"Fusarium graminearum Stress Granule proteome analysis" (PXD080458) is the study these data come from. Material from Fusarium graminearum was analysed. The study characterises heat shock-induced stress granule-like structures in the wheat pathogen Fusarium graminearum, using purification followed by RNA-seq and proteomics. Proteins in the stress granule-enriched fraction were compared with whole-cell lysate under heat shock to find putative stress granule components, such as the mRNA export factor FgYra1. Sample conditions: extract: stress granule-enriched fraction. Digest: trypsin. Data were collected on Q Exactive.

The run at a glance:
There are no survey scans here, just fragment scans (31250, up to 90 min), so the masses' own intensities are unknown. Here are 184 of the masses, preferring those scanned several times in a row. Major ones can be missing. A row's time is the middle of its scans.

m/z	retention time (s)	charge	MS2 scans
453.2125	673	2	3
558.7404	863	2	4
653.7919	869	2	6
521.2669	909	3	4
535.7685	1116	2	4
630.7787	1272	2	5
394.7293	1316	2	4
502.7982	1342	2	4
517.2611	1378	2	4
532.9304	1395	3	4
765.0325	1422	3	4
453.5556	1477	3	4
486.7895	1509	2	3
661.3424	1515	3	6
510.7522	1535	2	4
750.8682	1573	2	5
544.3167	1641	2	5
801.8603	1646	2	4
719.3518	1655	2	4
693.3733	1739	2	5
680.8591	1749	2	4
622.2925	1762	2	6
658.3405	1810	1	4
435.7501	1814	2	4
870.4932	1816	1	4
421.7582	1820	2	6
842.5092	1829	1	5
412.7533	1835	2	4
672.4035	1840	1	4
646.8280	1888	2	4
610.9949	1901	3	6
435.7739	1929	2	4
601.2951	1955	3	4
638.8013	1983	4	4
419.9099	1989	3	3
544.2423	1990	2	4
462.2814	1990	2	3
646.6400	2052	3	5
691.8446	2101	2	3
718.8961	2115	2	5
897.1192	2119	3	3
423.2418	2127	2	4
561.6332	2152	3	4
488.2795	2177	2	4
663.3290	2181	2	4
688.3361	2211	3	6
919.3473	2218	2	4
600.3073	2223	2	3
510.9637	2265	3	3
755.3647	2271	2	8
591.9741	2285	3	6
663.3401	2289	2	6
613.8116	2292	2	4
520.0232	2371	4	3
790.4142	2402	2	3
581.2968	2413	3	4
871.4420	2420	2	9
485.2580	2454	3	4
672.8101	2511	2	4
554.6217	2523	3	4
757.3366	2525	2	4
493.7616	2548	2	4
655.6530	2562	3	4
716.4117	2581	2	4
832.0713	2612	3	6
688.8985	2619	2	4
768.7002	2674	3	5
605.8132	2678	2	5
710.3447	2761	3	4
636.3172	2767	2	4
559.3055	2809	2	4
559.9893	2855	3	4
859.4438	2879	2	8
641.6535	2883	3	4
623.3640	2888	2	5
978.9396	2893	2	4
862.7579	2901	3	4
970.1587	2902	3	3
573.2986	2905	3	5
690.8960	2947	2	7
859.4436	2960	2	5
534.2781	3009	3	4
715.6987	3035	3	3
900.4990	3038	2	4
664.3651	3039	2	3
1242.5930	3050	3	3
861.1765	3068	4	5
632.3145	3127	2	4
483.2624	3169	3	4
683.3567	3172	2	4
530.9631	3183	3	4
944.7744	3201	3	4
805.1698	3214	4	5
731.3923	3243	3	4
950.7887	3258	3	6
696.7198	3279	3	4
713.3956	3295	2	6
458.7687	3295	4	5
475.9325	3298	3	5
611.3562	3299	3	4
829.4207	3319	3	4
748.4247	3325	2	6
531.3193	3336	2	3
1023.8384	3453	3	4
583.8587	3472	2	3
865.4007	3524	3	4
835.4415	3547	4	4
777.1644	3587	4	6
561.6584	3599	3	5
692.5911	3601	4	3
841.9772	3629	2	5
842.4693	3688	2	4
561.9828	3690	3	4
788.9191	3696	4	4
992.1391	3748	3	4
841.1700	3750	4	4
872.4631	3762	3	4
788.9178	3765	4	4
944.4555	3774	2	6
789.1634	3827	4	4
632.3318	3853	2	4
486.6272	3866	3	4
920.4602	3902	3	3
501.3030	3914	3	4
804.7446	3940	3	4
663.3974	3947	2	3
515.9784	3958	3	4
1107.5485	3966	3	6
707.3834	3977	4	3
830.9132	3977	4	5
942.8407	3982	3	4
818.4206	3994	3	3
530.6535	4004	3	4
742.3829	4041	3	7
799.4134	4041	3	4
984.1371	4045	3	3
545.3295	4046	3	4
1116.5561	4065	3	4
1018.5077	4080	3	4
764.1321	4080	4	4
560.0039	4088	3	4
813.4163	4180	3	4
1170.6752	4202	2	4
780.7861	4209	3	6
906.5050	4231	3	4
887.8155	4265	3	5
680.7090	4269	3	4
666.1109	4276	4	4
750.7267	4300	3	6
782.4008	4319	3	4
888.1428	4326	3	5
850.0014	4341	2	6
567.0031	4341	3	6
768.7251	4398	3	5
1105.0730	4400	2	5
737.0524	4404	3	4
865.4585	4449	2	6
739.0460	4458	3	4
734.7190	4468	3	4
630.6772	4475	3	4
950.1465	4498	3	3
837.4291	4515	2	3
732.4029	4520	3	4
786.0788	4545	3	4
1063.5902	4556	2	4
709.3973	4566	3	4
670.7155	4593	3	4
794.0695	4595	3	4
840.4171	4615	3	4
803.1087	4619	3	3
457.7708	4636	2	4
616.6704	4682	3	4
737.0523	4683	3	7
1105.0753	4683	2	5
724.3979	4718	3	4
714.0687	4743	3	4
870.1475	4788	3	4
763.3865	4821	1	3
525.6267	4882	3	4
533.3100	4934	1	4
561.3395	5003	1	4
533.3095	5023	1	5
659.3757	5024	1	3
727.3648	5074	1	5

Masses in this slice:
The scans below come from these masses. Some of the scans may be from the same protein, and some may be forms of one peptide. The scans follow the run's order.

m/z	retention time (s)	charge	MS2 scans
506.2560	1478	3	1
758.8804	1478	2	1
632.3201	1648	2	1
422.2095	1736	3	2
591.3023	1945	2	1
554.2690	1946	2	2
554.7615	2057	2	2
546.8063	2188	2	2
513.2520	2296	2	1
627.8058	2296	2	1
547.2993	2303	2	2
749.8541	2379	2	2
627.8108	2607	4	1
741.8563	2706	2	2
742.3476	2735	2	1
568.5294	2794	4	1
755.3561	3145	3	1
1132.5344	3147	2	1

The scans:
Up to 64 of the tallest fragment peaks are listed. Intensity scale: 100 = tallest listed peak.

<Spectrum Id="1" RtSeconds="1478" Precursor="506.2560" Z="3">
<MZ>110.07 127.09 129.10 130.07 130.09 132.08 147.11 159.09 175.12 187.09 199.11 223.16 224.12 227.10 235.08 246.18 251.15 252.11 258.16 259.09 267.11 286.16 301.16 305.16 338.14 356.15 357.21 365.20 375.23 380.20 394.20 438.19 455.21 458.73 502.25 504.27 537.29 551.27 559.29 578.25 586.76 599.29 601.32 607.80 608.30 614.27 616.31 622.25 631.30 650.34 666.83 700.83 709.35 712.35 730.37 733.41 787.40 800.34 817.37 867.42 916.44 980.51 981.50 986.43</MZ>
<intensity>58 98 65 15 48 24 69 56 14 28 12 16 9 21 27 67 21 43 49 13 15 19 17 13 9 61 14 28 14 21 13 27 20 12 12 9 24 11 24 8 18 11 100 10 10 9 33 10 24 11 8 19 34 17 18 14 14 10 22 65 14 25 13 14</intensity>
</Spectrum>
Peak identities: 147.11 = y(1); 246.18 = y(2); 375.23 = y(3); 504.27 = y(4); 601.32 = y(5); 301.16 = y(5)^2+; 730.37 = y(6); 867.42 = y(7); 980.51 = y(8); 559.29 = y(9)^2+; 616.31 = y(10)^2+; 709.35 = y(11)^2+; 286.16 = b(2); 650.34 = b(5); 787.40 = b(6); 394.20 = b(6)^2+; 916.44 = b(7); 458.73 = b(7)^2+; 129.10 = y(1)-H2O; 130.09 = y(1)-NH3; 357.21 = y(3)-H2O; 712.35 = y(6)-H2O; 607.80 = y(10)-NH3^2+; 700.83 = y(11)-NH3^2+; 258.16 = a(2); 199.11 = internal EP-CO; 223.16 = internal HL-CO; 224.12 = internal NH-CO; 227.10 = internal EP; 251.15 = internal HL; 252.11 = internal NH; 259.09 = internal EE; 267.11 = internal HE; 338.14 = internal EPE-H2O; 356.15 = internal EPE; 365.20 = internal NHL; 438.19 = internal WNH; 455.21 = internal PEEV; 502.25 = internal NHLH; 551.27 = internal WNHL; 110.07 = immonium H; 159.09 = immonium W; 608.30 = y(10)-NH3^2+ 13C
Top candidate: VWNHLHEPEEVK (prob. 99%)
From: NADP-dependent oxidoreductase domain-containing protein (FUG_LOCUS562588, A0A2H3GPW0, Gibberella zeae)

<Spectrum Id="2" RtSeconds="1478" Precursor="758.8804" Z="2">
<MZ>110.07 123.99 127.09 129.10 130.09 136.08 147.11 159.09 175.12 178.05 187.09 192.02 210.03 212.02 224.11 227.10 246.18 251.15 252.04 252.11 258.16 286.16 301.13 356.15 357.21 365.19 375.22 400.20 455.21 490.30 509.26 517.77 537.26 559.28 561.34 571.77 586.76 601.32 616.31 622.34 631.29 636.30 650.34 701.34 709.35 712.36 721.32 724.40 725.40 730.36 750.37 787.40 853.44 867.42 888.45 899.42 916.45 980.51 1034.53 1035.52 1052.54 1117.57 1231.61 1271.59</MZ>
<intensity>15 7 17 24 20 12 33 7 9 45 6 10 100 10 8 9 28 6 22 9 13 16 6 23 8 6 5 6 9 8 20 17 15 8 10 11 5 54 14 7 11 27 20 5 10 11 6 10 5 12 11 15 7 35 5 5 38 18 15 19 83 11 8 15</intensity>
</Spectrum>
Same neutral mass as scan 1, at another charge and at about the same time. Shared peaks include scan 1's y(3), y(5), y(6), y(7), y(8), y(9)^2+, y(10)^2+ and y(11)^2+.
Peak identities: 147.11 = y(1); 246.18 = y(2); 375.22 = y(3); 601.32 = y(5); 730.36 = y(6); 867.42 = y(7); 980.51 = y(8); 1117.57 = y(9); 559.28 = y(9)^2+; 1231.61 = y(10); 616.31 = y(10)^2+; 709.35 = y(11)^2+; 286.16 = b(2); 400.20 = b(3); 537.26 = b(4); 650.34 = b(5); 787.40 = b(6); 916.45 = b(7); 571.77 = b(9)^2+; 1271.59 = b(10); 636.30 = b(10)^2+; 129.10 = y(1)-H2O; 130.09 = y(1)-NH3; 357.21 = y(3)-H2O; 712.36 = y(6)-H2O; 899.42 = b(7)-NH3; 258.16 = a(2); 509.26 = a(4); 622.34 = a(5); 888.45 = a(7); 750.37 = p-NH3^2+; 224.11 = internal NH-CO; 227.10 = internal EP; 251.15 = internal HL; 252.11 = internal NH; 301.13 = internal WN; 356.15 = internal EPE; 365.19 = internal NHL; 455.21 = internal PEEV; 110.07 = immonium H; 159.09 = immonium W
Top candidate: VWNHLHEPEEVK (prob. 99%)
From: NADP-dependent oxidoreductase domain-containing protein (FUG_LOCUS562588, A0A2H3GPW0, Gibberella zeae)

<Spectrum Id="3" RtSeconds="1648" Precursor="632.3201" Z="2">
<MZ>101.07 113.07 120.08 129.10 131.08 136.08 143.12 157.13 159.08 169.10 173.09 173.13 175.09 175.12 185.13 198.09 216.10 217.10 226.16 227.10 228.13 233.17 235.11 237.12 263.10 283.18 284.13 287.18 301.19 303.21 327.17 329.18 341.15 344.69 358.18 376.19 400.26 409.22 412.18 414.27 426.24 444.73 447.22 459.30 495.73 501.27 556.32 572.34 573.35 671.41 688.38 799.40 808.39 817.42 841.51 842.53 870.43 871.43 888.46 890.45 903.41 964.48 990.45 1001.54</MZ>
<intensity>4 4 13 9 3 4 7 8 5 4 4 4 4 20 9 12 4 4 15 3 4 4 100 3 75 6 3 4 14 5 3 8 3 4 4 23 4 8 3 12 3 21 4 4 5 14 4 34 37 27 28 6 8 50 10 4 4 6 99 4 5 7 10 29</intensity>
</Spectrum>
Peak identities: 175.12 = y(1); 303.21 = y(2); 459.30 = y(4); 573.35 = y(5); 287.18 = y(5)^2+; 688.38 = y(6); 344.69 = y(6)^2+; 817.42 = y(7); 409.22 = y(7)^2+; 888.46 = y(8); 444.73 = y(8)^2+; 1001.54 = y(9); 501.27 = y(9)^2+; 263.10 = b(2); 376.19 = b(3); 447.22 = b(4); 556.32 = y(5)-NH3; 799.40 = y(7)-H2O; 871.43 = y(8)-NH3; 358.18 = b(3)-H2O; 235.11 = a(2); 157.13 = internal LA-CO; 185.13 = internal LA; 120.08 = immonium F
Top candidate: DFLAEDNGVKR (prob. 99%)
From: NADP-dependent oxidoreductase domain-containing protein (FUG_LOCUS562588, A0A2H3GPW0, Gibberella zeae)

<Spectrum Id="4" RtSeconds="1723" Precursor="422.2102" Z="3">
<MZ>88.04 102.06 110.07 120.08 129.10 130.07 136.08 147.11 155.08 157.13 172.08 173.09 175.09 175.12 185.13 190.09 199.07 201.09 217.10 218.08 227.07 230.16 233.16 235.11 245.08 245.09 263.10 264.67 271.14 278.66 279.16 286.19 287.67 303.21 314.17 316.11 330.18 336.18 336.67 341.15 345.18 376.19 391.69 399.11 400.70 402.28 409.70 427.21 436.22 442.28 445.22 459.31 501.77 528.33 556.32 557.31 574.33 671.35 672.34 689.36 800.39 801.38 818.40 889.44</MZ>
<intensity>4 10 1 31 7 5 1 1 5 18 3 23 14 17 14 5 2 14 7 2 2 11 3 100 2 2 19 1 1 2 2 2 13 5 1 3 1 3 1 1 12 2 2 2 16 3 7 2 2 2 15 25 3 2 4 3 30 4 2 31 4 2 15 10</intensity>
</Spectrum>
Relative to scan 3, this peptide measures about 0.98 Da heavier. Recurring here: that scan's b(2), b(3), y(1), y(2) and y(4). Shifted by that mass, divided by the ion's charge: scan 3's y(5) to 574.33, y(5)^2+ to 287.67, y(6) to 689.36, y(6)^2+ to 345.18, y(7) to 818.40.
Peak identities: 175.12 = y(1); 303.21 = y(2); 402.28 = y(3); 459.31 = y(4); 230.16 = y(4)^2+; 574.33 = y(5); 287.67 = y(5)^2+; 689.36 = y(6); 345.18 = y(6)^2+; 818.40 = y(7); 409.70 = y(7)^2+; 889.44 = y(8); 445.22 = y(8)^2+; 501.77 = y(9)^2+; 263.10 = b(2); 376.19 = b(3); 286.19 = y(2)-NH3; 442.28 = y(4)-NH3; 557.31 = y(5)-NH3; 279.16 = y(5)-NH3^2+; 671.35 = y(6)-H2O; 672.34 = y(6)-NH3; 336.18 = y(6)-H2O^2+; 800.39 = y(7)-H2O; 801.38 = y(7)-NH3; 400.70 = y(7)-H2O^2+; 436.22 = y(8)-H2O^2+; 245.09 = b(2)-H2O; 88.04 = a(1); 235.11 = a(2); 157.13 = internal LA-CO; 173.09 = internal AE-CO; 185.13 = internal LA; 201.09 = internal AE; 227.07 = internal ED-H2O; 245.08 = internal ED; 314.17 = internal LAE; 316.11 = internal AED; 102.06 = immonium E; 120.08 = immonium F
Top candidate: DFLAEDN(+0.98)GVKR (prob. 99%)
From: NADP-dependent oxidoreductase domain-containing protein (FUG_LOCUS562588, A0A2H3GPW0, Gibberella zeae)

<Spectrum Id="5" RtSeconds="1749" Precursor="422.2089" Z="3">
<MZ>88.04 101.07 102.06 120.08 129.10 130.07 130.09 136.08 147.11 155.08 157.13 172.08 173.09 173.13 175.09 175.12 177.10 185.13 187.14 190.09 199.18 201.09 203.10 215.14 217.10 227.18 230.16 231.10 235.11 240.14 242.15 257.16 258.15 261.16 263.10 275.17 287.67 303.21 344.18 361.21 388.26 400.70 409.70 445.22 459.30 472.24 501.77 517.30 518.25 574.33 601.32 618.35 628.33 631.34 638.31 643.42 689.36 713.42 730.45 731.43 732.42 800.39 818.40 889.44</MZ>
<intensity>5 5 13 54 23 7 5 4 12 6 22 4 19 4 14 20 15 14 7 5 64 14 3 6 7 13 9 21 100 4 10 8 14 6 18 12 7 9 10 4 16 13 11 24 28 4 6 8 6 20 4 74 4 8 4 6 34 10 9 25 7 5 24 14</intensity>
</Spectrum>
Same precursor as scan 4 and at about the same time. The peaks in common include scan 4's y(5), y(5)^2+, y(6), y(7), y(7)^2+, y(8), y(8)^2+ and y(9)^2+.
Peak identities: 175.12 = y(1); 303.21 = y(2); 459.30 = y(4); 230.16 = y(4)^2+; 574.33 = y(5); 287.67 = y(5)^2+; 689.36 = y(6); 818.40 = y(7); 409.70 = y(7)^2+; 889.44 = y(8); 445.22 = y(8)^2+; 501.77 = y(9)^2+; 263.10 = b(2); 800.39 = y(7)-H2O; 400.70 = y(7)-H2O^2+; 88.04 = a(1); 235.11 = a(2); 157.13 = internal LA-CO; 173.09 = internal AE-CO; 185.13 = internal LA; 201.09 = internal AE; 102.06 = immonium E; 120.08 = immonium F
Top candidate: DFLAEDN(+0.98)GVKR (prob. 99%)
From: NADP-dependent oxidoreductase domain-containing protein (FUG_LOCUS562588, A0A2H3GPW0, Gibberella zeae)

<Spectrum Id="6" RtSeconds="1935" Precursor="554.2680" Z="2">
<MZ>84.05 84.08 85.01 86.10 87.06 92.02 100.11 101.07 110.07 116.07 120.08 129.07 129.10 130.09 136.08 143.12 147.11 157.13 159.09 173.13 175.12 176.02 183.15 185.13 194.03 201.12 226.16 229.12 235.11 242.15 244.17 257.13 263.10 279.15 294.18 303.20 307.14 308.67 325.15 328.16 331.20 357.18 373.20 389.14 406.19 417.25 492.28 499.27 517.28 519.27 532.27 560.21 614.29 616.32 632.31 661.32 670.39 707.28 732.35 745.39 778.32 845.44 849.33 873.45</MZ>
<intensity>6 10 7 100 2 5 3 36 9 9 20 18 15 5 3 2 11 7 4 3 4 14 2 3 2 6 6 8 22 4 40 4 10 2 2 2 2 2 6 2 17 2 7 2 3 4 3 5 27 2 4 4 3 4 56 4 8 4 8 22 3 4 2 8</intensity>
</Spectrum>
Compared with scan 3, this peptide measures about 156.10 Da lighter. The peaks in common include that scan's b(2). Moved by the same mass: scan 3's y(2) to 147.11 (y(1) here), y(4) to 303.20 (y(3) here), y(5) to 417.25 (y(4) here), y(6) to 532.27 (y(5) here), y(7) to 661.32 (y(6) here).
Peak identities: 147.11 = y(1); 303.20 = y(3); 417.25 = y(4); 532.27 = y(5); 661.32 = y(6); 732.35 = y(7); 845.44 = y(8); 263.10 = b(2); 129.10 = y(1)-H2O; 130.09 = y(1)-NH3; 235.11 = a(2); 84.05 = immonium E-H2O; 84.08 = immonium K-NH3; 86.10 = immonium L/I; 87.06 = immonium N; 120.08 = immonium F
Top candidate: DFLAEDNGVK (prob. 99%)
From: NADP-dependent oxidoreductase domain-containing protein (FUG_LOCUS562588, A0A2H3GPW0, Gibberella zeae)

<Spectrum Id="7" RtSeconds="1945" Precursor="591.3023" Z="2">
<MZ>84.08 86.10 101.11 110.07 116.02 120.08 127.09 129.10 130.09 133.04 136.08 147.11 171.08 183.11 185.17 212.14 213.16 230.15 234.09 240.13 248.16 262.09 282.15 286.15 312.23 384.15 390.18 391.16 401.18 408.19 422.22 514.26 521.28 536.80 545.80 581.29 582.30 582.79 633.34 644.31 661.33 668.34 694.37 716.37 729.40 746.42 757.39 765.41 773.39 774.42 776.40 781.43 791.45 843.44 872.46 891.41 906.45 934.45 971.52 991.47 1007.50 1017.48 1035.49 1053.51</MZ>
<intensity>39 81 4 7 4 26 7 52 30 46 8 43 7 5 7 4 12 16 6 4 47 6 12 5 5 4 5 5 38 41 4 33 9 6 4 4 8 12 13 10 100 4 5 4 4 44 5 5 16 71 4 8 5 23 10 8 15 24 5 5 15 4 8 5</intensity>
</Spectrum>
Peak identities: 147.11 = y(1); 248.16 = y(2); 408.19 = y(3); 521.28 = y(4); 668.34 = y(5); 781.43 = y(6); 286.15 = b(2); 401.18 = b(3); 514.26 = b(4); 661.33 = b(5); 774.42 = b(6); 934.45 = b(7); 1035.49 = b(8); 129.10 = y(1)-H2O; 130.09 = y(1)-NH3; 230.15 = y(2)-H2O; 390.18 = y(3)-H2O; 391.16 = y(3)-NH3; 384.15 = b(3)-NH3; 644.31 = b(5)-NH3; 757.39 = b(6)-NH3; 1017.48 = b(8)-H2O; 633.34 = a(5); 746.42 = a(6); 906.45 = a(7); 1007.50 = a(8); 582.30 = p-H2O^2+; 582.79 = p-NH3^2+; 234.09 = internal C(+57.02)T-CO; 262.09 = internal C(+57.02)T; 84.08 = immonium K-NH3; 86.10 = immonium L/I; 101.11 = immonium K; 120.08 = immonium F; 133.04 = immonium C(cam)
Top candidate: REDLFIC(+57.02)TK (prob. 99%)
From: NADP-dependent oxidoreductase domain-containing protein (FUG_LOCUS562588, A0A2H3GPW0, Gibberella zeae)
Another precursor seems to contribute: AMGIHAIAIDGGEEKEK (3+, m/z 590.30): 581.29 = b(6); 694.37 = b(7); 765.41 = b(8); 891.41 = y(8)

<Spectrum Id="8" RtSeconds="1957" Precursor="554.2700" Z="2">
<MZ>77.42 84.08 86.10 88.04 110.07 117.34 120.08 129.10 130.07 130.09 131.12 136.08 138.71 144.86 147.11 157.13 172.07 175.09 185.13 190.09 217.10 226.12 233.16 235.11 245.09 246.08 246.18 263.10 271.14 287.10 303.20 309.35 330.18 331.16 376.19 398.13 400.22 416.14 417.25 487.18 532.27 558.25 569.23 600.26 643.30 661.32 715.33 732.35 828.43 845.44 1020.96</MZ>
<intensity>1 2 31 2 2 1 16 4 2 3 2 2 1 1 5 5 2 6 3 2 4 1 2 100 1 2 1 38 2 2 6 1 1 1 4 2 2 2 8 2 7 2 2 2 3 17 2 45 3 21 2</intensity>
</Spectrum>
Same precursor as scan 6 and at about the same time. The peaks in common include that scan's b(2), y(1), y(3), y(4), y(5), y(6), y(7) and y(8).
Peak identities: 147.11 = y(1); 246.18 = y(2); 303.20 = y(3); 417.25 = y(4); 532.27 = y(5); 661.32 = y(6); 331.16 = y(6)^2+; 732.35 = y(7); 845.44 = y(8); 263.10 = b(2); 376.19 = b(3); 129.10 = y(1)-H2O; 130.09 = y(1)-NH3; 400.22 = y(4)-NH3; 643.30 = y(6)-H2O; 715.33 = y(7)-NH3; 245.09 = b(2)-H2O; 558.25 = b(5)-H2O; 88.04 = a(1); 235.11 = a(2); 157.13 = internal LA-CO; 172.07 = internal NG; 185.13 = internal LA; 287.10 = internal DNG; 416.14 = internal EDNG; 84.08 = immonium K-NH3; 86.10 = immonium L/I; 120.08 = immonium F
Top candidate: DFLAEDNGVK (prob. 99%)
From: NADP-dependent oxidoreductase domain-containing protein (FUG_LOCUS562588, A0A2H3GPW0, Gibberella zeae)

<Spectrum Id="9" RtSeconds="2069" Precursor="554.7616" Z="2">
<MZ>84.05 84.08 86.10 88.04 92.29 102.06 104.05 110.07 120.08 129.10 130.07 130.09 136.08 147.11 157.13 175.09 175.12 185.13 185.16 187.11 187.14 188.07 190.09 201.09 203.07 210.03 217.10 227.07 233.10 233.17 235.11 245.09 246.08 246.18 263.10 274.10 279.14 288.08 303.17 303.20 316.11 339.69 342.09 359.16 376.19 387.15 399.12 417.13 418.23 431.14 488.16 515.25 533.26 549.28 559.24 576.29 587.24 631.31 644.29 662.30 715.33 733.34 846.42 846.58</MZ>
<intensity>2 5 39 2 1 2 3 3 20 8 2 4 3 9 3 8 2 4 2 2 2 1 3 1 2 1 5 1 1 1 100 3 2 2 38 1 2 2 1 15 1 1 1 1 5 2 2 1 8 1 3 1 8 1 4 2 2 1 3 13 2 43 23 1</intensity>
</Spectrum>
Relative to scan 8, this peptide measures about 0.98 Da heavier. Shared peaks include scan 8's b(2), b(3), y(1), y(2) and y(3). Moved by the same mass: scan 8's y(4) to 418.23, y(5) to 533.26, y(6) to 662.30, y(7) to 733.34, y(8) to 846.42.
Peak identities: 147.11 = y(1); 246.18 = y(2); 303.20 = y(3); 418.23 = y(4); 533.26 = y(5); 662.30 = y(6); 733.34 = y(7); 846.42 = y(8); 263.10 = b(2); 376.19 = b(3); 129.10 = y(1)-H2O; 130.09 = y(1)-NH3; 515.25 = y(5)-H2O; 644.29 = y(6)-H2O; 715.33 = y(7)-H2O; 245.09 = b(2)-H2O; 88.04 = a(1); 235.11 = a(2); 157.13 = internal LA-CO; 185.13 = internal LA; 201.09 = internal AE; 288.08 = internal DN(+0.98)G; 316.11 = internal AED; 387.15 = internal DN(+0.98)GV; 417.13 = internal EDN(+0.98)G; 431.14 = internal AEDN(+0.98); 84.05 = immonium E-H2O; 84.08 = immonium K-NH3; 86.10 = immonium L/I; 102.06 = immonium E; 120.08 = immonium F
Top candidate: DFLAEDN(+0.98)GVK (prob. 99%)
From: NADP-dependent oxidoreductase domain-containing protein (FUG_LOCUS562588, A0A2H3GPW0, Gibberella zeae)

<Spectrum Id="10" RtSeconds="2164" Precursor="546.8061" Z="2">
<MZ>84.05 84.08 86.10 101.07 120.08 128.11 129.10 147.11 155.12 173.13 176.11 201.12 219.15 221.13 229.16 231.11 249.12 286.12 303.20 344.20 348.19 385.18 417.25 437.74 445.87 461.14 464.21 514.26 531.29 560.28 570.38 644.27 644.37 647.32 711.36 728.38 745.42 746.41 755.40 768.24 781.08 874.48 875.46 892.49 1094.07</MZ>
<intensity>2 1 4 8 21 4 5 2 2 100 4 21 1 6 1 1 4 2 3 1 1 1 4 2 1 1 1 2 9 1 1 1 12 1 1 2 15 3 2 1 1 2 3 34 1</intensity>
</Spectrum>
Peak identities: 147.11 = y(1); 303.20 = y(3); 417.25 = y(4); 531.29 = y(5); 644.37 = y(6); 745.42 = y(7); 892.49 = y(8); 201.12 = b(2); 348.19 = b(3); 129.10 = y(1)-H2O; 229.16 = y(2)-NH3; 514.26 = y(5)-NH3; 874.48 = y(8)-H2O; 875.46 = y(8)-NH3; 437.74 = y(8)-H2O^2+; 173.13 = a(2); 221.13 = internal FT-CO; 231.11 = internal FT-H2O; 249.12 = internal FT; 286.12 = internal NNG; 385.18 = internal NNGV; 84.08 = immonium K-NH3; 86.10 = immonium L/I; 120.08 = immonium F
Top candidate: TVFTLNNGVK (prob. 99%)
From: NADP-dependent oxidoreductase domain-containing protein (FUG_LOCUS562588, A0A2H3GPW0, Gibberella zeae)

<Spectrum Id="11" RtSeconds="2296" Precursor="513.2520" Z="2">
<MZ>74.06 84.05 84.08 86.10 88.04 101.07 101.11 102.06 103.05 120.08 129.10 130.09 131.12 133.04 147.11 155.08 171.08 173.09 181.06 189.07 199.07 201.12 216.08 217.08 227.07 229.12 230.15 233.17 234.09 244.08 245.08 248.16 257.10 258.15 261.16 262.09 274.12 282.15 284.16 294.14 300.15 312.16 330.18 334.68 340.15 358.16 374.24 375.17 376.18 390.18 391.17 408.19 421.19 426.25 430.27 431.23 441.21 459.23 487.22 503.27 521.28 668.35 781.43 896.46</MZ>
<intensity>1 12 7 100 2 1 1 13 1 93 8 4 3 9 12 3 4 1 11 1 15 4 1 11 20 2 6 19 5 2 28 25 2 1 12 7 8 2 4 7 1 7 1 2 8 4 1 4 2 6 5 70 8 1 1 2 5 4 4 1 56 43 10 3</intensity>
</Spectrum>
Compared with scan 7, this peptide measures about 156.10 Da lighter. Recurring here: scan 7's y(1), y(2), y(3), y(4), y(5) and y(6). Shifted by that mass: scan 7's b(3) to 245.08 (b(2) here), b(4) to 358.16 (b(3) here).
Peak identities: 147.11 = y(1); 248.16 = y(2); 408.19 = y(3); 521.28 = y(4); 668.35 = y(5); 334.68 = y(5)^2+; 781.43 = y(6); 896.46 = y(7); 245.08 = b(2); 358.16 = b(3); 129.10 = y(1)-H2O; 130.09 = y(1)-NH3; 230.15 = y(2)-H2O; 390.18 = y(3)-H2O; 391.17 = y(3)-NH3; 503.27 = y(4)-H2O; 227.07 = b(2)-H2O; 340.15 = b(3)-H2O; 487.22 = b(4)-H2O; 102.06 = a(1); 217.08 = a(2); 201.12 = internal DL-CO; 229.12 = internal DL; 233.17 = internal LF-CO; 234.09 = internal C(+57.02)T-CO; 244.08 = internal C(+57.02)T-H2O; 261.16 = internal LF; 262.09 = internal C(+57.02)T; 274.12 = internal IC(+57.02); 374.24 = internal LFI; 375.17 = internal IC(+57.02)T; 421.19 = internal FIC(+57.02); 74.06 = immonium T; 84.05 = immonium E-H2O; 84.08 = immonium K-NH3; 86.10 = immonium L/I; 88.04 = immonium D; 101.11 = immonium K; 120.08 = immonium F; 133.04 = immonium C(cam)
Top candidate: EDLFIC(+57.02)TK (prob. 99%)
From: NADP-dependent oxidoreductase domain-containing protein (FUG_LOCUS562588, A0A2H3GPW0, Gibberella zeae)

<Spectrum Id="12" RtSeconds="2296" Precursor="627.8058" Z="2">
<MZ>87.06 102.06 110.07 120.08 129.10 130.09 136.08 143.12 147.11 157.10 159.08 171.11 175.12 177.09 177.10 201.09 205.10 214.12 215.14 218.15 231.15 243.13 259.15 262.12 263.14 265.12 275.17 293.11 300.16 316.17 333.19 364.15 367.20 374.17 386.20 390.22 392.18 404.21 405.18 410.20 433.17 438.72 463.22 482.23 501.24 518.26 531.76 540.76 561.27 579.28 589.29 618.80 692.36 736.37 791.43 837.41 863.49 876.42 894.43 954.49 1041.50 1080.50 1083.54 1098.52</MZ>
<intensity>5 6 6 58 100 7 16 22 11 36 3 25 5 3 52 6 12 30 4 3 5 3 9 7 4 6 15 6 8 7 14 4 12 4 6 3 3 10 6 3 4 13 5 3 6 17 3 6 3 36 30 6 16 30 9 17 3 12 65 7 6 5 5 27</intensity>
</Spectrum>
Peak identities: 147.11 = y(1); 218.15 = y(2); 275.17 = y(3); 404.21 = y(4); 518.26 = y(5); 589.29 = y(6); 736.37 = y(7); 837.41 = y(8); 894.43 = y(9); 1041.50 = y(10); 1098.52 = y(11); 157.10 = b(2); 214.12 = b(3); 130.09 = y(1)-NH3; 386.20 = y(4)-H2O; 501.24 = y(5)-NH3; 410.20 = y(8)-H2O^2+; 876.42 = y(9)-H2O; 438.72 = y(9)-H2O^2+; 540.76 = y(11)-H2O^2+; 129.10 = a(2); 618.80 = p-H2O^2+; 159.08 = internal GT; 177.10 = internal GF-CO; 205.10 = internal GF; 262.12 = internal GFG; 87.06 = immonium N; 102.06 = immonium E; 120.08 = immonium F
Top candidate: GVGFGTFANEGAK (prob. 90%)
From: NADP-dependent oxidoreductase domain-containing protein (FUG_LOCUS562588, A0A2H3GPW0, Gibberella zeae)

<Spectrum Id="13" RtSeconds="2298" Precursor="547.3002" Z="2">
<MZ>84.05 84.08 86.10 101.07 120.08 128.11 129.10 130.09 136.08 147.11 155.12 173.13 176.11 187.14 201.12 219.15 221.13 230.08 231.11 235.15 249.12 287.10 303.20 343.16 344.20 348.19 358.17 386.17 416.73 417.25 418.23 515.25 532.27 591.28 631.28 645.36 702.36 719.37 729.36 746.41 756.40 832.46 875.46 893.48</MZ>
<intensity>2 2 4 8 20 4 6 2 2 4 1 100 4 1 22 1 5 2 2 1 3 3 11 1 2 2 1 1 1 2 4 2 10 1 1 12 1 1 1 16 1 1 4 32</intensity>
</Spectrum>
Compared with scan 10, this peptide measures about 0.99 Da heavier. Shared peaks include scan 10's b(2), b(3), y(1) and y(3). Moved by the same mass: scan 10's y(4) to 418.23, y(5) to 532.27, y(6) to 645.36, y(7) to 746.41, y(8) to 893.48.
Peak identities: 147.11 = y(1); 303.20 = y(3); 418.23 = y(4); 532.27 = y(5); 645.36 = y(6); 746.41 = y(7); 893.48 = y(8); 201.12 = b(2); 348.19 = b(3); 129.10 = y(1)-H2O; 130.09 = y(1)-NH3; 515.25 = y(5)-NH3; 875.46 = y(8)-H2O; 173.13 = a(2); 221.13 = internal FT-CO; 230.08 = internal NN(+0.98); 231.11 = internal FT-H2O; 249.12 = internal FT; 287.10 = internal NN(+0.98)G; 343.16 = internal LNN(+0.98); 386.17 = internal NN(+0.98)GV; 84.08 = immonium K-NH3; 86.10 = immonium L/I; 120.08 = immonium F
Top candidate: TVFTLNN(+0.98)GVK (prob. 90%); alternatively TVFTLN(+0.98)NGVK (prob. 5%)
These differ only in where the modification sits.
From: NADP-dependent oxidoreductase domain-containing protein (FUG_LOCUS562588, A0A2H3GPW0, Gibberella zeae)

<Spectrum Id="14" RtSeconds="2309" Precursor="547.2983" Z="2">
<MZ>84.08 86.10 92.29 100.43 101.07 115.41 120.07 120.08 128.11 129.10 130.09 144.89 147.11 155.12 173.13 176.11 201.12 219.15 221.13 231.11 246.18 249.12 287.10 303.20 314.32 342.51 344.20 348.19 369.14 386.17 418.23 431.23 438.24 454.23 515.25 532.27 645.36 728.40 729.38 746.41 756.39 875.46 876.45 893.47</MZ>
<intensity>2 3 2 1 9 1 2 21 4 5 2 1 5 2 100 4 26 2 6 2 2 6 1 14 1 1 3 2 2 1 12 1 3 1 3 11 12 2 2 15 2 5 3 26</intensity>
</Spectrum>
Same precursor as scan 13 and at about the same time. Shared peaks include that scan's b(3), y(1), y(3), y(4), y(5), y(6), y(7) and y(8).
Peak identities: 147.11 = y(1); 246.18 = y(2); 303.20 = y(3); 418.23 = y(4); 532.27 = y(5); 645.36 = y(6); 746.41 = y(7); 893.47 = y(8); 201.12 = b(2); 348.19 = b(3); 129.10 = y(1)-H2O; 130.09 = y(1)-NH3; 515.25 = y(5)-NH3; 728.40 = y(7)-H2O; 729.38 = y(7)-NH3; 875.46 = y(8)-H2O; 876.45 = y(8)-NH3; 438.24 = y(8)-H2O^2+; 431.23 = b(4)-H2O; 173.13 = a(2); 221.13 = internal FT-CO; 231.11 = internal FT-H2O; 249.12 = internal FT; 287.10 = internal NN(+0.98)G; 84.08 = immonium K-NH3; 86.10 = immonium L/I; 120.08 = immonium F
Top candidate: TVFTLNN(+0.98)GVK (prob. 99%)
From: NADP-dependent oxidoreductase domain-containing protein (FUG_LOCUS562588, A0A2H3GPW0, Gibberella zeae)

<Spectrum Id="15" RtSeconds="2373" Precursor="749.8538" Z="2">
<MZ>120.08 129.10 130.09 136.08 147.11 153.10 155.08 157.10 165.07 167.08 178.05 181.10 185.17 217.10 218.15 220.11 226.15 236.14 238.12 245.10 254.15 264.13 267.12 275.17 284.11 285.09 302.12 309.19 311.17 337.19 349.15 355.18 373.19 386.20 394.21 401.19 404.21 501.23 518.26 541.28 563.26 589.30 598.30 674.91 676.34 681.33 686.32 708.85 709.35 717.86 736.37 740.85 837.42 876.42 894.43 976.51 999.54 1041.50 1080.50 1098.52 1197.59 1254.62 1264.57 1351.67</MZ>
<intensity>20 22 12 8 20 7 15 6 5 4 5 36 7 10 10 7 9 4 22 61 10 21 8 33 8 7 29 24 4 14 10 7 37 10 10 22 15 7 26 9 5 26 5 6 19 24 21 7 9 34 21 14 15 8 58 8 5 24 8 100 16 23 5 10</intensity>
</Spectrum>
Compared with scan 12, the neutral mass is about 244.10 Da heavier. Shared peaks include that scan's y(4), y(5), y(6), y(7), y(8), y(9), y(10) and y(11). Shifted by that mass: scan 12's b(2) to 401.19 (b(4) here).
Peak identities: 147.11 = y(1); 218.15 = y(2); 275.17 = y(3); 404.21 = y(4); 518.26 = y(5); 589.30 = y(6); 736.37 = y(7); 837.42 = y(8); 894.43 = y(9); 1041.50 = y(10); 1098.52 = y(11); 1197.59 = y(12); 1254.62 = y(13); 1351.67 = y(14); 676.34 = y(14)^2+; 245.10 = b(2); 302.12 = b(3); 401.19 = b(4); 129.10 = y(1)-H2O; 130.09 = y(1)-NH3; 386.20 = y(4)-H2O; 501.23 = y(5)-NH3; 876.42 = y(9)-H2O; 181.10 = b(2)-CH4SO; 238.12 = b(3)-CH4SO; 284.11 = b(3)-H2O; 337.19 = b(4)-CH4SO; 394.21 = b(5)-CH4SO; 541.28 = b(6)-CH4SO; 217.10 = a(2); 373.19 = a(4); 717.86 = p-CH4SO^2+; 740.85 = p-H2O^2+; 155.08 = internal PG; 157.10 = internal GV; 254.15 = internal PGV; 311.17 = internal PGVG; 120.08 = immonium F
Top candidate: M(+15.99)PGVGFGTFANEGAK (prob. 99%)
From: NADP-dependent oxidoreductase domain-containing protein (FUG_LOCUS562588, A0A2H3GPW0, Gibberella zeae)

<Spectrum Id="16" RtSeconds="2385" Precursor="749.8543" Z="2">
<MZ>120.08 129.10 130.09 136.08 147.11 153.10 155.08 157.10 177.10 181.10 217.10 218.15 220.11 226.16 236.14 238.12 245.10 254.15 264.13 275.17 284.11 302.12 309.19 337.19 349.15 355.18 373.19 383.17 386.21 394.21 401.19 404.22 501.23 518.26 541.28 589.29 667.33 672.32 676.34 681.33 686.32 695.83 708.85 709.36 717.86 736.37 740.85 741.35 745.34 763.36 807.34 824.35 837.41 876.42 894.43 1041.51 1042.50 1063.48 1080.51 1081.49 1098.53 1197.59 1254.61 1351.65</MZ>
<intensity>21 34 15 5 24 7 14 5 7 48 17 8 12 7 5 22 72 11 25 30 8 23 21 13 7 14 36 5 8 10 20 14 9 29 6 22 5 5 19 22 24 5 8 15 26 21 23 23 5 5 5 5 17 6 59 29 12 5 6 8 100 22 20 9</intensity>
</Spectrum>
The same precursor as scan 15 and at about the same time. Recurring here: scan 15's y(7), y(8), y(9), y(10), y(11), y(12), y(13) and y(14)^2+.
Peak identities: 147.11 = y(1); 218.15 = y(2); 275.17 = y(3); 404.22 = y(4); 518.26 = y(5); 589.29 = y(6); 736.37 = y(7); 837.41 = y(8); 894.43 = y(9); 1041.51 = y(10); 1098.53 = y(11); 1197.59 = y(12); 1254.61 = y(13); 676.34 = y(14)^2+; 245.10 = b(2); 302.12 = b(3); 401.19 = b(4); 129.10 = y(1)-H2O; 130.09 = y(1)-NH3; 386.21 = y(4)-H2O; 501.23 = y(5)-NH3; 876.42 = y(9)-H2O; 1080.51 = y(11)-H2O; 1081.49 = y(11)-NH3; 667.33 = y(14)-H2O^2+; 181.10 = b(2)-CH4SO; 238.12 = b(3)-CH4SO; 284.11 = b(3)-H2O; 337.19 = b(4)-CH4SO; 394.21 = b(5)-CH4SO; 541.28 = b(6)-CH4SO; 745.34 = b(8)-H2O; 217.10 = a(2); 373.19 = a(4); 717.86 = p-CH4SO^2+; 740.85 = p-H2O^2+; 155.08 = internal PG; 157.10 = internal GV; 254.15 = internal PGV; 120.08 = immonium F; 741.35 = p-H2O^2+ 13C
Top candidate: M(+15.99)PGVGFGTFANEGAK (prob. 99%)
From: NADP-dependent oxidoreductase domain-containing protein (FUG_LOCUS562588, A0A2H3GPW0, Gibberella zeae)

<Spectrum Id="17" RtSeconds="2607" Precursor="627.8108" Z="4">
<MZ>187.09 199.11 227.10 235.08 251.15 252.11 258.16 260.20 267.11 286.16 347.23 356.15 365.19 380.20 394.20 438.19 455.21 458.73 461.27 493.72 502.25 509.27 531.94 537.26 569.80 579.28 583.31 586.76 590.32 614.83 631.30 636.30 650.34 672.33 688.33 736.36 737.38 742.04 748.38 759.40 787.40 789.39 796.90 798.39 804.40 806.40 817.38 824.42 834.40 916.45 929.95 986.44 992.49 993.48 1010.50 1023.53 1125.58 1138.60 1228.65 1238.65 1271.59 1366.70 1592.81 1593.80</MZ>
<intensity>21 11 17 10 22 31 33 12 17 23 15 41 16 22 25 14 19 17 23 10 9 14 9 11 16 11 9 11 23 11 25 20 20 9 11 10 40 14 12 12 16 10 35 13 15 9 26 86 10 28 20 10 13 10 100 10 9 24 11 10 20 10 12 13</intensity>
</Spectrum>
Against scan 2, the neutral mass is about 991.47 Da heavier. The peaks in common include scan 2's b(2), b(4), b(5), b(6), b(7), b(10) and b(10)^2+. Shifted by that mass: scan 2's y(1) to 1138.60 (y(9) here), y(3) to 1366.70 (y(11) here), y(5) to 1592.81 (y(13) here).
Peak identities: 260.20 = y(2); 347.23 = y(3); 461.27 = y(4); 590.32 = y(5); 737.38 = y(6); 824.42 = y(7); 1010.50 = y(8); 1138.60 = y(9); 569.80 = y(9)^2+; 380.20 = y(9)^3+; 1366.70 = y(11); 748.38 = y(12)^2+; 1592.81 = y(13); 796.90 = y(13)^2+; 929.95 = y(15)^2+; 286.16 = b(2); 537.26 = b(4); 650.34 = b(5); 787.40 = b(6); 394.20 = b(6)^2+; 916.45 = b(7); 458.73 = b(7)^2+; 1271.59 = b(10); 636.30 = b(10)^2+; 806.40 = y(7)-H2O; 992.49 = y(8)-H2O; 993.48 = y(8)-NH3; 834.40 = b(13)-NH3^2+; 258.16 = a(2); 509.27 = a(4); 759.40 = a(6); 199.11 = internal EP-CO; 227.10 = internal EP; 251.15 = internal HL; 252.11 = internal NH; 267.11 = internal HE; 356.15 = internal EPE; 365.19 = internal NHL; 438.19 = internal WNH; 455.21 = internal PEEV; 502.25 = internal NHLH; 583.31 = internal PEEVK; 1593.80 = y(13) 13C
Top candidate: VWNHLHEPEEVKWSFENSLK (prob. 99%)
From: NADP-dependent oxidoreductase domain-containing protein (FUG_LOCUS562588, A0A2H3GPW0, Gibberella zeae)

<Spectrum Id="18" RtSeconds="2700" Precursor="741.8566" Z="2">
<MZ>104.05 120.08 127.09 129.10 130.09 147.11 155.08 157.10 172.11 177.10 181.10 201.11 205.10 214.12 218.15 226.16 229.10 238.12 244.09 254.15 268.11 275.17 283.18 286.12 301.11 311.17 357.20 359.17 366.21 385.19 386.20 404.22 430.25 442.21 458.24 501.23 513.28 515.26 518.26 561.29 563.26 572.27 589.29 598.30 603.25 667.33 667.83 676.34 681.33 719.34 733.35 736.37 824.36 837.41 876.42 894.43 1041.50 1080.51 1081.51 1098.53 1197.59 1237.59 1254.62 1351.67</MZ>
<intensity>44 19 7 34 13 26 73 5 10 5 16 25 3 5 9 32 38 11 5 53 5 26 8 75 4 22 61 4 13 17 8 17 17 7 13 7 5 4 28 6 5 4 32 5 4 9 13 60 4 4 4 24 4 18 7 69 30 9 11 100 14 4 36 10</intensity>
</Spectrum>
Compared with scan 15, this peptide measures about 15.99 Da lighter. Recurring here: that scan's y(7), y(8), y(10), y(11), y(12), y(13), y(14) and y(14)^2+. Shifted by that mass: scan 15's b(2) to 229.10, b(3) to 286.12, b(4) to 385.19.
Peak identities: 147.11 = y(1); 218.15 = y(2); 275.17 = y(3); 404.22 = y(4); 518.26 = y(5); 589.29 = y(6); 736.37 = y(7); 837.41 = y(8); 1041.50 = y(10); 1098.53 = y(11); 1197.59 = y(12); 1254.62 = y(13); 1351.67 = y(14); 676.34 = y(14)^2+; 229.10 = b(2); 286.12 = b(3); 385.19 = b(4); 442.21 = b(5); 129.10 = y(1)-H2O; 130.09 = y(1)-NH3; 386.20 = y(4)-H2O; 501.23 = y(5)-NH3; 572.27 = y(6)-NH3; 719.34 = y(7)-NH3; 1080.51 = y(11)-H2O; 1237.59 = y(13)-NH3; 667.33 = y(14)-H2O^2+; 268.11 = b(3)-H2O; 201.11 = a(2); 357.20 = a(4); 733.35 = p-NH3^2+; 127.09 = internal PG-CO; 155.08 = internal PG; 157.10 = internal GV; 177.10 = internal GF-CO; 205.10 = internal GF; 214.12 = internal GVG; 244.09 = internal NE; 254.15 = internal PGV; 301.11 = internal NEG; 311.17 = internal PGVG; 458.24 = internal PGVGF; 515.26 = internal PGVGFG; 104.05 = immonium M; 120.08 = immonium F; 667.83 = y(14)-H2O^2+ 13C; 1081.51 = y(11)-H2O 13C
Top candidate: MPGVGFGTFANEGAK (prob. 99%)
From: NADP-dependent oxidoreductase domain-containing protein (FUG_LOCUS562588, A0A2H3GPW0, Gibberella zeae)

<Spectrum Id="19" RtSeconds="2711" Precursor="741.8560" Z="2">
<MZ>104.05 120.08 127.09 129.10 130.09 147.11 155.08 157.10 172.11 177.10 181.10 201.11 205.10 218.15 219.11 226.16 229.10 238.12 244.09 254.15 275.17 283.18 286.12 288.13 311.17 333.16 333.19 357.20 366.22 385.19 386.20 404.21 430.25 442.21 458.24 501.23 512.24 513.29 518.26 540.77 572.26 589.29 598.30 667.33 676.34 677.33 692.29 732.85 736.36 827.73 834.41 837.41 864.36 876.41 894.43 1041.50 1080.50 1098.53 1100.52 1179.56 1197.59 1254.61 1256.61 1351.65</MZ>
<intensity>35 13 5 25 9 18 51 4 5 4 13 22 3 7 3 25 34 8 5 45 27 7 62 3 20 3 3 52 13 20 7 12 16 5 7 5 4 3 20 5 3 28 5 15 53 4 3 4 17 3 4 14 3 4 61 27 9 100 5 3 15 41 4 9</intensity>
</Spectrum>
The same precursor as scan 18 and at about the same time. Shared peaks include that scan's y(6), y(7), y(8), y(10), y(11), y(12), y(13) and y(14)^2+.
Peak identities: 147.11 = y(1); 218.15 = y(2); 275.17 = y(3); 404.21 = y(4); 518.26 = y(5); 589.29 = y(6); 736.36 = y(7); 837.41 = y(8); 1041.50 = y(10); 1098.53 = y(11); 1197.59 = y(12); 1254.61 = y(13); 676.34 = y(14)^2+; 229.10 = b(2); 286.12 = b(3); 385.19 = b(4); 442.21 = b(5); 129.10 = y(1)-H2O; 130.09 = y(1)-NH3; 386.20 = y(4)-H2O; 501.23 = y(5)-NH3; 572.26 = y(6)-NH3; 1080.50 = y(11)-H2O; 667.33 = y(14)-H2O^2+; 876.41 = b(9)-H2O; 201.11 = a(2); 357.20 = a(4); 732.85 = p-H2O^2+; 127.09 = internal PG-CO; 155.08 = internal PG; 157.10 = internal GV; 177.10 = internal GF-CO; 205.10 = internal GF; 219.11 = internal FA; 244.09 = internal NE; 254.15 = internal PGV; 311.17 = internal PGVG; 333.16 = internal FAN; 458.24 = internal PGVGF; 104.05 = immonium M; 120.08 = immonium F
Top candidate: MPGVGFGTFANEGAK (prob. 99%)
From: NADP-dependent oxidoreductase domain-containing protein (FUG_LOCUS562588, A0A2H3GPW0, Gibberella zeae)

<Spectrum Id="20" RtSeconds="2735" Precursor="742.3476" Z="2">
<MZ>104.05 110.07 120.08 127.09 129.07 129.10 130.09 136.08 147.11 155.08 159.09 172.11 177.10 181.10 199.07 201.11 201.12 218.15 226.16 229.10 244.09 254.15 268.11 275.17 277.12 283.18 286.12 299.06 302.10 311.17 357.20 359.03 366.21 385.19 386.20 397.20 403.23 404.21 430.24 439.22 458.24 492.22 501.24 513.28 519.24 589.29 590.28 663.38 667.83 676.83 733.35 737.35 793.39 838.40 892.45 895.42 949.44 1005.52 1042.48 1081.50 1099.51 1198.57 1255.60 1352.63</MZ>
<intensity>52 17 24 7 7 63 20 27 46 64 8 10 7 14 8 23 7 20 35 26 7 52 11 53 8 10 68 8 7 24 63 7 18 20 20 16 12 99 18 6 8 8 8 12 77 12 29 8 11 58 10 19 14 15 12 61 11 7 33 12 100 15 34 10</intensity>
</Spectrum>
Relative to scan 18, the neutral mass is about 0.98 Da heavier. The peaks in common include that scan's b(2), b(3), b(4), y(1), y(2), y(3) and y(4). Shifted by that mass: scan 18's y(5) to 519.24, y(6) to 590.28, y(7) to 737.35, y(8) to 838.40, y(10) to 1042.48.
Peak identities: 147.11 = y(1); 218.15 = y(2); 275.17 = y(3); 404.21 = y(4); 519.24 = y(5); 590.28 = y(6); 737.35 = y(7); 838.40 = y(8); 895.42 = y(9); 1042.48 = y(10); 1099.51 = y(11); 1198.57 = y(12); 1255.60 = y(13); 676.83 = y(14)^2+; 229.10 = b(2); 286.12 = b(3); 385.19 = b(4); 589.29 = b(6); 129.10 = y(1)-H2O; 130.09 = y(1)-NH3; 201.12 = y(2)-NH3; 386.20 = y(4)-H2O; 1081.50 = y(11)-H2O; 667.83 = y(14)-H2O^2+; 268.11 = b(3)-H2O; 201.11 = a(2); 357.20 = a(4); 733.35 = p-H2O^2+; 127.09 = internal PG-CO; 129.07 = internal GA; 155.08 = internal PG; 254.15 = internal PGV; 302.10 = internal N(+0.98)EG; 311.17 = internal PGVG; 458.24 = internal PGVGF; 104.05 = immonium M; 120.08 = immonium F
Top candidate: MPGVGFGTFAN(+0.98)EGAK (prob. 99%)
From: NADP-dependent oxidoreductase domain-containing protein (FUG_LOCUS562588, A0A2H3GPW0, Gibberella zeae)

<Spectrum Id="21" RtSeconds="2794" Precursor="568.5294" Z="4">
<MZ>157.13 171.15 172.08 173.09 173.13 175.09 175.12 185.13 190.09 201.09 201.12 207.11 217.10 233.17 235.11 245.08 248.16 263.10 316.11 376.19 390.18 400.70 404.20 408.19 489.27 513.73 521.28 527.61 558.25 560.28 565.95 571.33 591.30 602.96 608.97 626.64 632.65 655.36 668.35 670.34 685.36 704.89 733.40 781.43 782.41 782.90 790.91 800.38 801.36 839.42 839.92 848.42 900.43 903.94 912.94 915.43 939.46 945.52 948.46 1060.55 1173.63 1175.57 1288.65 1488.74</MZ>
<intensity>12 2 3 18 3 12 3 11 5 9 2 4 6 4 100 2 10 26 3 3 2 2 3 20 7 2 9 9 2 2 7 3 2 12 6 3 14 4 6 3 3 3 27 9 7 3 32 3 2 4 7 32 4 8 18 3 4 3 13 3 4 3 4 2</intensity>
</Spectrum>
Compared with scan 4, this peptide measures about 1006.48 Da heavier. The peaks in common include that scan's b(2) and b(3). Shifted by that mass, divided by the ion's charge: scan 4's y(4)^2+ to 733.40 (y(12)^2+ here), y(5)^2+ to 790.91 (y(13)^2+ here), y(6)^2+ to 848.42 (y(14)^2+ here), y(7)^2+ to 912.94 (y(15)^2+ here), y(8)^2+ to 948.46 (y(16)^2+ here).
Peak identities: 248.16 = y(2); 408.19 = y(3); 521.28 = y(4); 668.35 = y(5); 781.43 = y(6); 591.30 = y(9)^2+; 655.36 = y(10)^2+; 704.89 = y(11)^2+; 733.40 = y(12)^2+; 489.27 = y(12)^3+; 790.91 = y(13)^2+; 527.61 = y(13)^3+; 848.42 = y(14)^2+; 565.95 = y(14)^3+; 912.94 = y(15)^2+; 608.97 = y(15)^3+; 948.46 = y(16)^2+; 632.65 = y(16)^3+; 670.34 = y(17)^3+; 263.10 = b(2); 376.19 = b(3); 390.18 = y(3)-H2O; 839.42 = y(14)-H2O^2+; 839.92 = y(14)-NH3^2+; 903.94 = y(15)-H2O^2+; 939.46 = y(16)-H2O^2+; 558.25 = b(5)-H2O; 235.11 = a(2); 157.13 = internal LA-CO; 173.09 = internal AE-CO; 185.13 = internal LA; 201.09 = internal AE; 245.08 = internal ED; 316.11 = internal AED
Top candidate: DFLAEDN(+0.98)GVKREDLFIC(+57.02)TK (prob. 99%)
From: NADP-dependent oxidoreductase domain-containing protein (FUG_LOCUS562588, A0A2H3GPW0, Gibberella zeae)

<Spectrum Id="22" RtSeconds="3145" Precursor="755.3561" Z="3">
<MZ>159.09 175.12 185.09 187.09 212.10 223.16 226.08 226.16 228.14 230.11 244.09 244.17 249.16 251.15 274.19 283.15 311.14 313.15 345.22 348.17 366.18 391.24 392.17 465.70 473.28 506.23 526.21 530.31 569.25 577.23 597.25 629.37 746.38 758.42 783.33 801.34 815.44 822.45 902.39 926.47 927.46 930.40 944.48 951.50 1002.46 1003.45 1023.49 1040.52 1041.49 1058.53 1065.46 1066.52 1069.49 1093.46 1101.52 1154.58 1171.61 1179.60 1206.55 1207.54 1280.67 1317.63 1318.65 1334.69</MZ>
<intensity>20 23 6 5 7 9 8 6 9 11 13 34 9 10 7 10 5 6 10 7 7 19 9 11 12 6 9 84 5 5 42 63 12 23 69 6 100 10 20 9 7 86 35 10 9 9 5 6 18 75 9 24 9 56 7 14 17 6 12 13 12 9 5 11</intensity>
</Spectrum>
Peak identities: 175.12 = y(1); 274.19 = y(2); 345.22 = y(3); 473.28 = y(4); 530.31 = y(5); 629.37 = y(6); 758.42 = y(7); 815.44 = y(8); 944.48 = y(9); 1058.53 = y(10); 1171.61 = y(11); 251.15 = b(2); 366.18 = b(3); 526.21 = b(4); 597.25 = b(5); 783.33 = b(6); 392.17 = b(6)^2+; 930.40 = b(7); 465.70 = b(7)^2+; 1093.46 = b(8); 1206.55 = b(9); 926.47 = y(9)-H2O; 927.46 = y(9)-NH3; 1040.52 = y(10)-H2O; 1041.49 = y(10)-NH3; 1154.58 = y(11)-NH3; 348.17 = b(3)-H2O; 223.16 = a(2); 569.25 = a(5); 902.39 = a(7); 1065.46 = a(8); 226.08 = internal NE-H2O; 228.14 = internal LN; 244.09 = internal NE; 283.15 = internal FY-CO; 311.14 = internal FY; 159.09 = immonium W; 1207.54 = b(9) 13C
Top candidate: HLDC(+57.02)AWFYLNEGEVGQAVR (prob. 99%)
From: NADP-dependent oxidoreductase domain-containing protein (FUG_LOCUS562588, A0A2H3GPW0, Gibberella zeae)
Another precursor seems to contribute: QTTLDEFNAVFPK (2+, m/z 755.38): 230.11 = b(2); 244.17 = y(2); 391.24 = y(3); 822.45 = y(7); 951.50 = y(8); 1066.52 = y(9)

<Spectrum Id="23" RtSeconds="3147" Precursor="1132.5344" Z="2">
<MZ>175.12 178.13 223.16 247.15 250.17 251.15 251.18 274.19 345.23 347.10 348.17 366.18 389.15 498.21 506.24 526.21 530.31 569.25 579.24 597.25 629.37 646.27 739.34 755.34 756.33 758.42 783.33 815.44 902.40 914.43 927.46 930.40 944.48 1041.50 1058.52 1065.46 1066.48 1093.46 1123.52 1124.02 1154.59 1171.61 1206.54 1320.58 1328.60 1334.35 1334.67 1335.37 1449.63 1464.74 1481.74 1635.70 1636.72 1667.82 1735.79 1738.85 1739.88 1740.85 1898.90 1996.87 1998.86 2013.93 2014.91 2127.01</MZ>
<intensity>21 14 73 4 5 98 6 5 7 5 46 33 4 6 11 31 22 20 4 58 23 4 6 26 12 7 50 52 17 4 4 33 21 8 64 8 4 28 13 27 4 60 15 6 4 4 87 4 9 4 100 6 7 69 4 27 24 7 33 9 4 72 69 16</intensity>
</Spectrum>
The same neutral mass as scan 22, at another charge and at about the same time. Recurring here: scan 22's y(3), y(5), y(6), y(7), y(8), y(9), y(10) and y(11).
Peak identities: 175.12 = y(1); 274.19 = y(2); 345.23 = y(3); 530.31 = y(5); 629.37 = y(6); 758.42 = y(7); 815.44 = y(8); 944.48 = y(9); 1058.52 = y(10); 1171.61 = y(11); 1334.67 = y(12); 1481.74 = y(13); 1667.82 = y(14); 1738.85 = y(15); 1898.90 = y(16); 2013.93 = y(17); 2127.01 = y(18); 251.15 = b(2); 366.18 = b(3); 526.21 = b(4); 597.25 = b(5); 783.33 = b(6); 930.40 = b(7); 1093.46 = b(8); 1206.54 = b(9); 1320.58 = b(10); 1449.63 = b(11); 1635.70 = b(13); 927.46 = y(9)-NH3; 1041.50 = y(10)-NH3; 1154.59 = y(11)-NH3; 1996.87 = y(17)-NH3; 348.17 = b(3)-H2O; 579.24 = b(5)-H2O; 223.16 = a(2); 498.21 = a(4); 569.25 = a(5); 755.34 = a(6); 902.40 = a(7); 1123.52 = p-H2O^2+; 1124.02 = p-NH3^2+; 347.10 = internal DC(+57.02)A; 389.15 = internal LDC(+57.02); 1636.72 = b(13) 13C
Top candidate: HLDC(+57.02)AWFYLNEGEVGQAVR (prob. 99%)
From: NADP-dependent oxidoreductase domain-containing protein (FUG_LOCUS562588, A0A2H3GPW0, Gibberella zeae)

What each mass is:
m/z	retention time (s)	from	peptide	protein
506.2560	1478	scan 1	VWNHLHEPEEVK	NADP-dependent oxidoreductase domain-containing protein (A0A2H3GPW0)
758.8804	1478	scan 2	VWNHLHEPEEVK	NADP-dependent oxidoreductase domain-containing protein (A0A2H3GPW0)
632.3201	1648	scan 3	DFLAEDNGVKR	NADP-dependent oxidoreductase domain-containing protein (A0A2H3GPW0)
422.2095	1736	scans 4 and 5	DFLAEDN(+0.98)GVKR	NADP-dependent oxidoreductase domain-containing protein (A0A2H3GPW0)
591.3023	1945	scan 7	REDLFIC(+57.02)TK	NADP-dependent oxidoreductase domain-containing protein (A0A2H3GPW0)
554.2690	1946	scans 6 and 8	DFLAEDNGVK	NADP-dependent oxidoreductase domain-containing protein (A0A2H3GPW0)
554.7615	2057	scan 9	DFLAEDN(+0.98)GVK	NADP-dependent oxidoreductase domain-containing protein (A0A2H3GPW0)
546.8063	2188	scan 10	TVFTLNNGVK	NADP-dependent oxidoreductase domain-containing protein (A0A2H3GPW0)
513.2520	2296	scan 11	EDLFIC(+57.02)TK	NADP-dependent oxidoreductase domain-containing protein (A0A2H3GPW0)
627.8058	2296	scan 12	GVGFGTFANEGAK	NADP-dependent oxidoreductase domain-containing protein (A0A2H3GPW0)
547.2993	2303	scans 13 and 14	TVFTLNN(+0.98)GVK	NADP-dependent oxidoreductase domain-containing protein (A0A2H3GPW0)
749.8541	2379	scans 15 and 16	M(+15.99)PGVGFGTFANEGAK	NADP-dependent oxidoreductase domain-containing protein (A0A2H3GPW0)
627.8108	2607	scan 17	VWNHLHEPEEVKWSFENSLK	NADP-dependent oxidoreductase domain-containing protein (A0A2H3GPW0)
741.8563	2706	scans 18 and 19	MPGVGFGTFANEGAK	NADP-dependent oxidoreductase domain-containing protein (A0A2H3GPW0)
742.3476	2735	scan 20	MPGVGFGTFAN(+0.98)EGAK	NADP-dependent oxidoreductase domain-containing protein (A0A2H3GPW0)
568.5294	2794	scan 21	DFLAEDN(+0.98)GVKREDLFIC(+57.02)TK	NADP-dependent oxidoreductase domain-containing protein (A0A2H3GPW0)
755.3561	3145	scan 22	HLDC(+57.02)AWFYLNEGEVGQAVR	NADP-dependent oxidoreductase domain-containing protein (A0A2H3GPW0)
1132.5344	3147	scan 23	HLDC(+57.02)AWFYLNEGEVGQAVR	NADP-dependent oxidoreductase domain-containing protein (A0A2H3GPW0)

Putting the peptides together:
- Scans 1, 2, 3, 4, 5, 6, 7, 8, 9, 10, 11, 12, 13, 14, 15, 16, 17, 18, 19, 20, 21, 22 and 23: 11 peptides of NADP-dependent oxidoreductase domain-containing protein (FUG_LOCUS562588, A0A2H3GPW0, Gibberella zeae). These scans cover residues 7-31 and 48-105 of its 329 residues.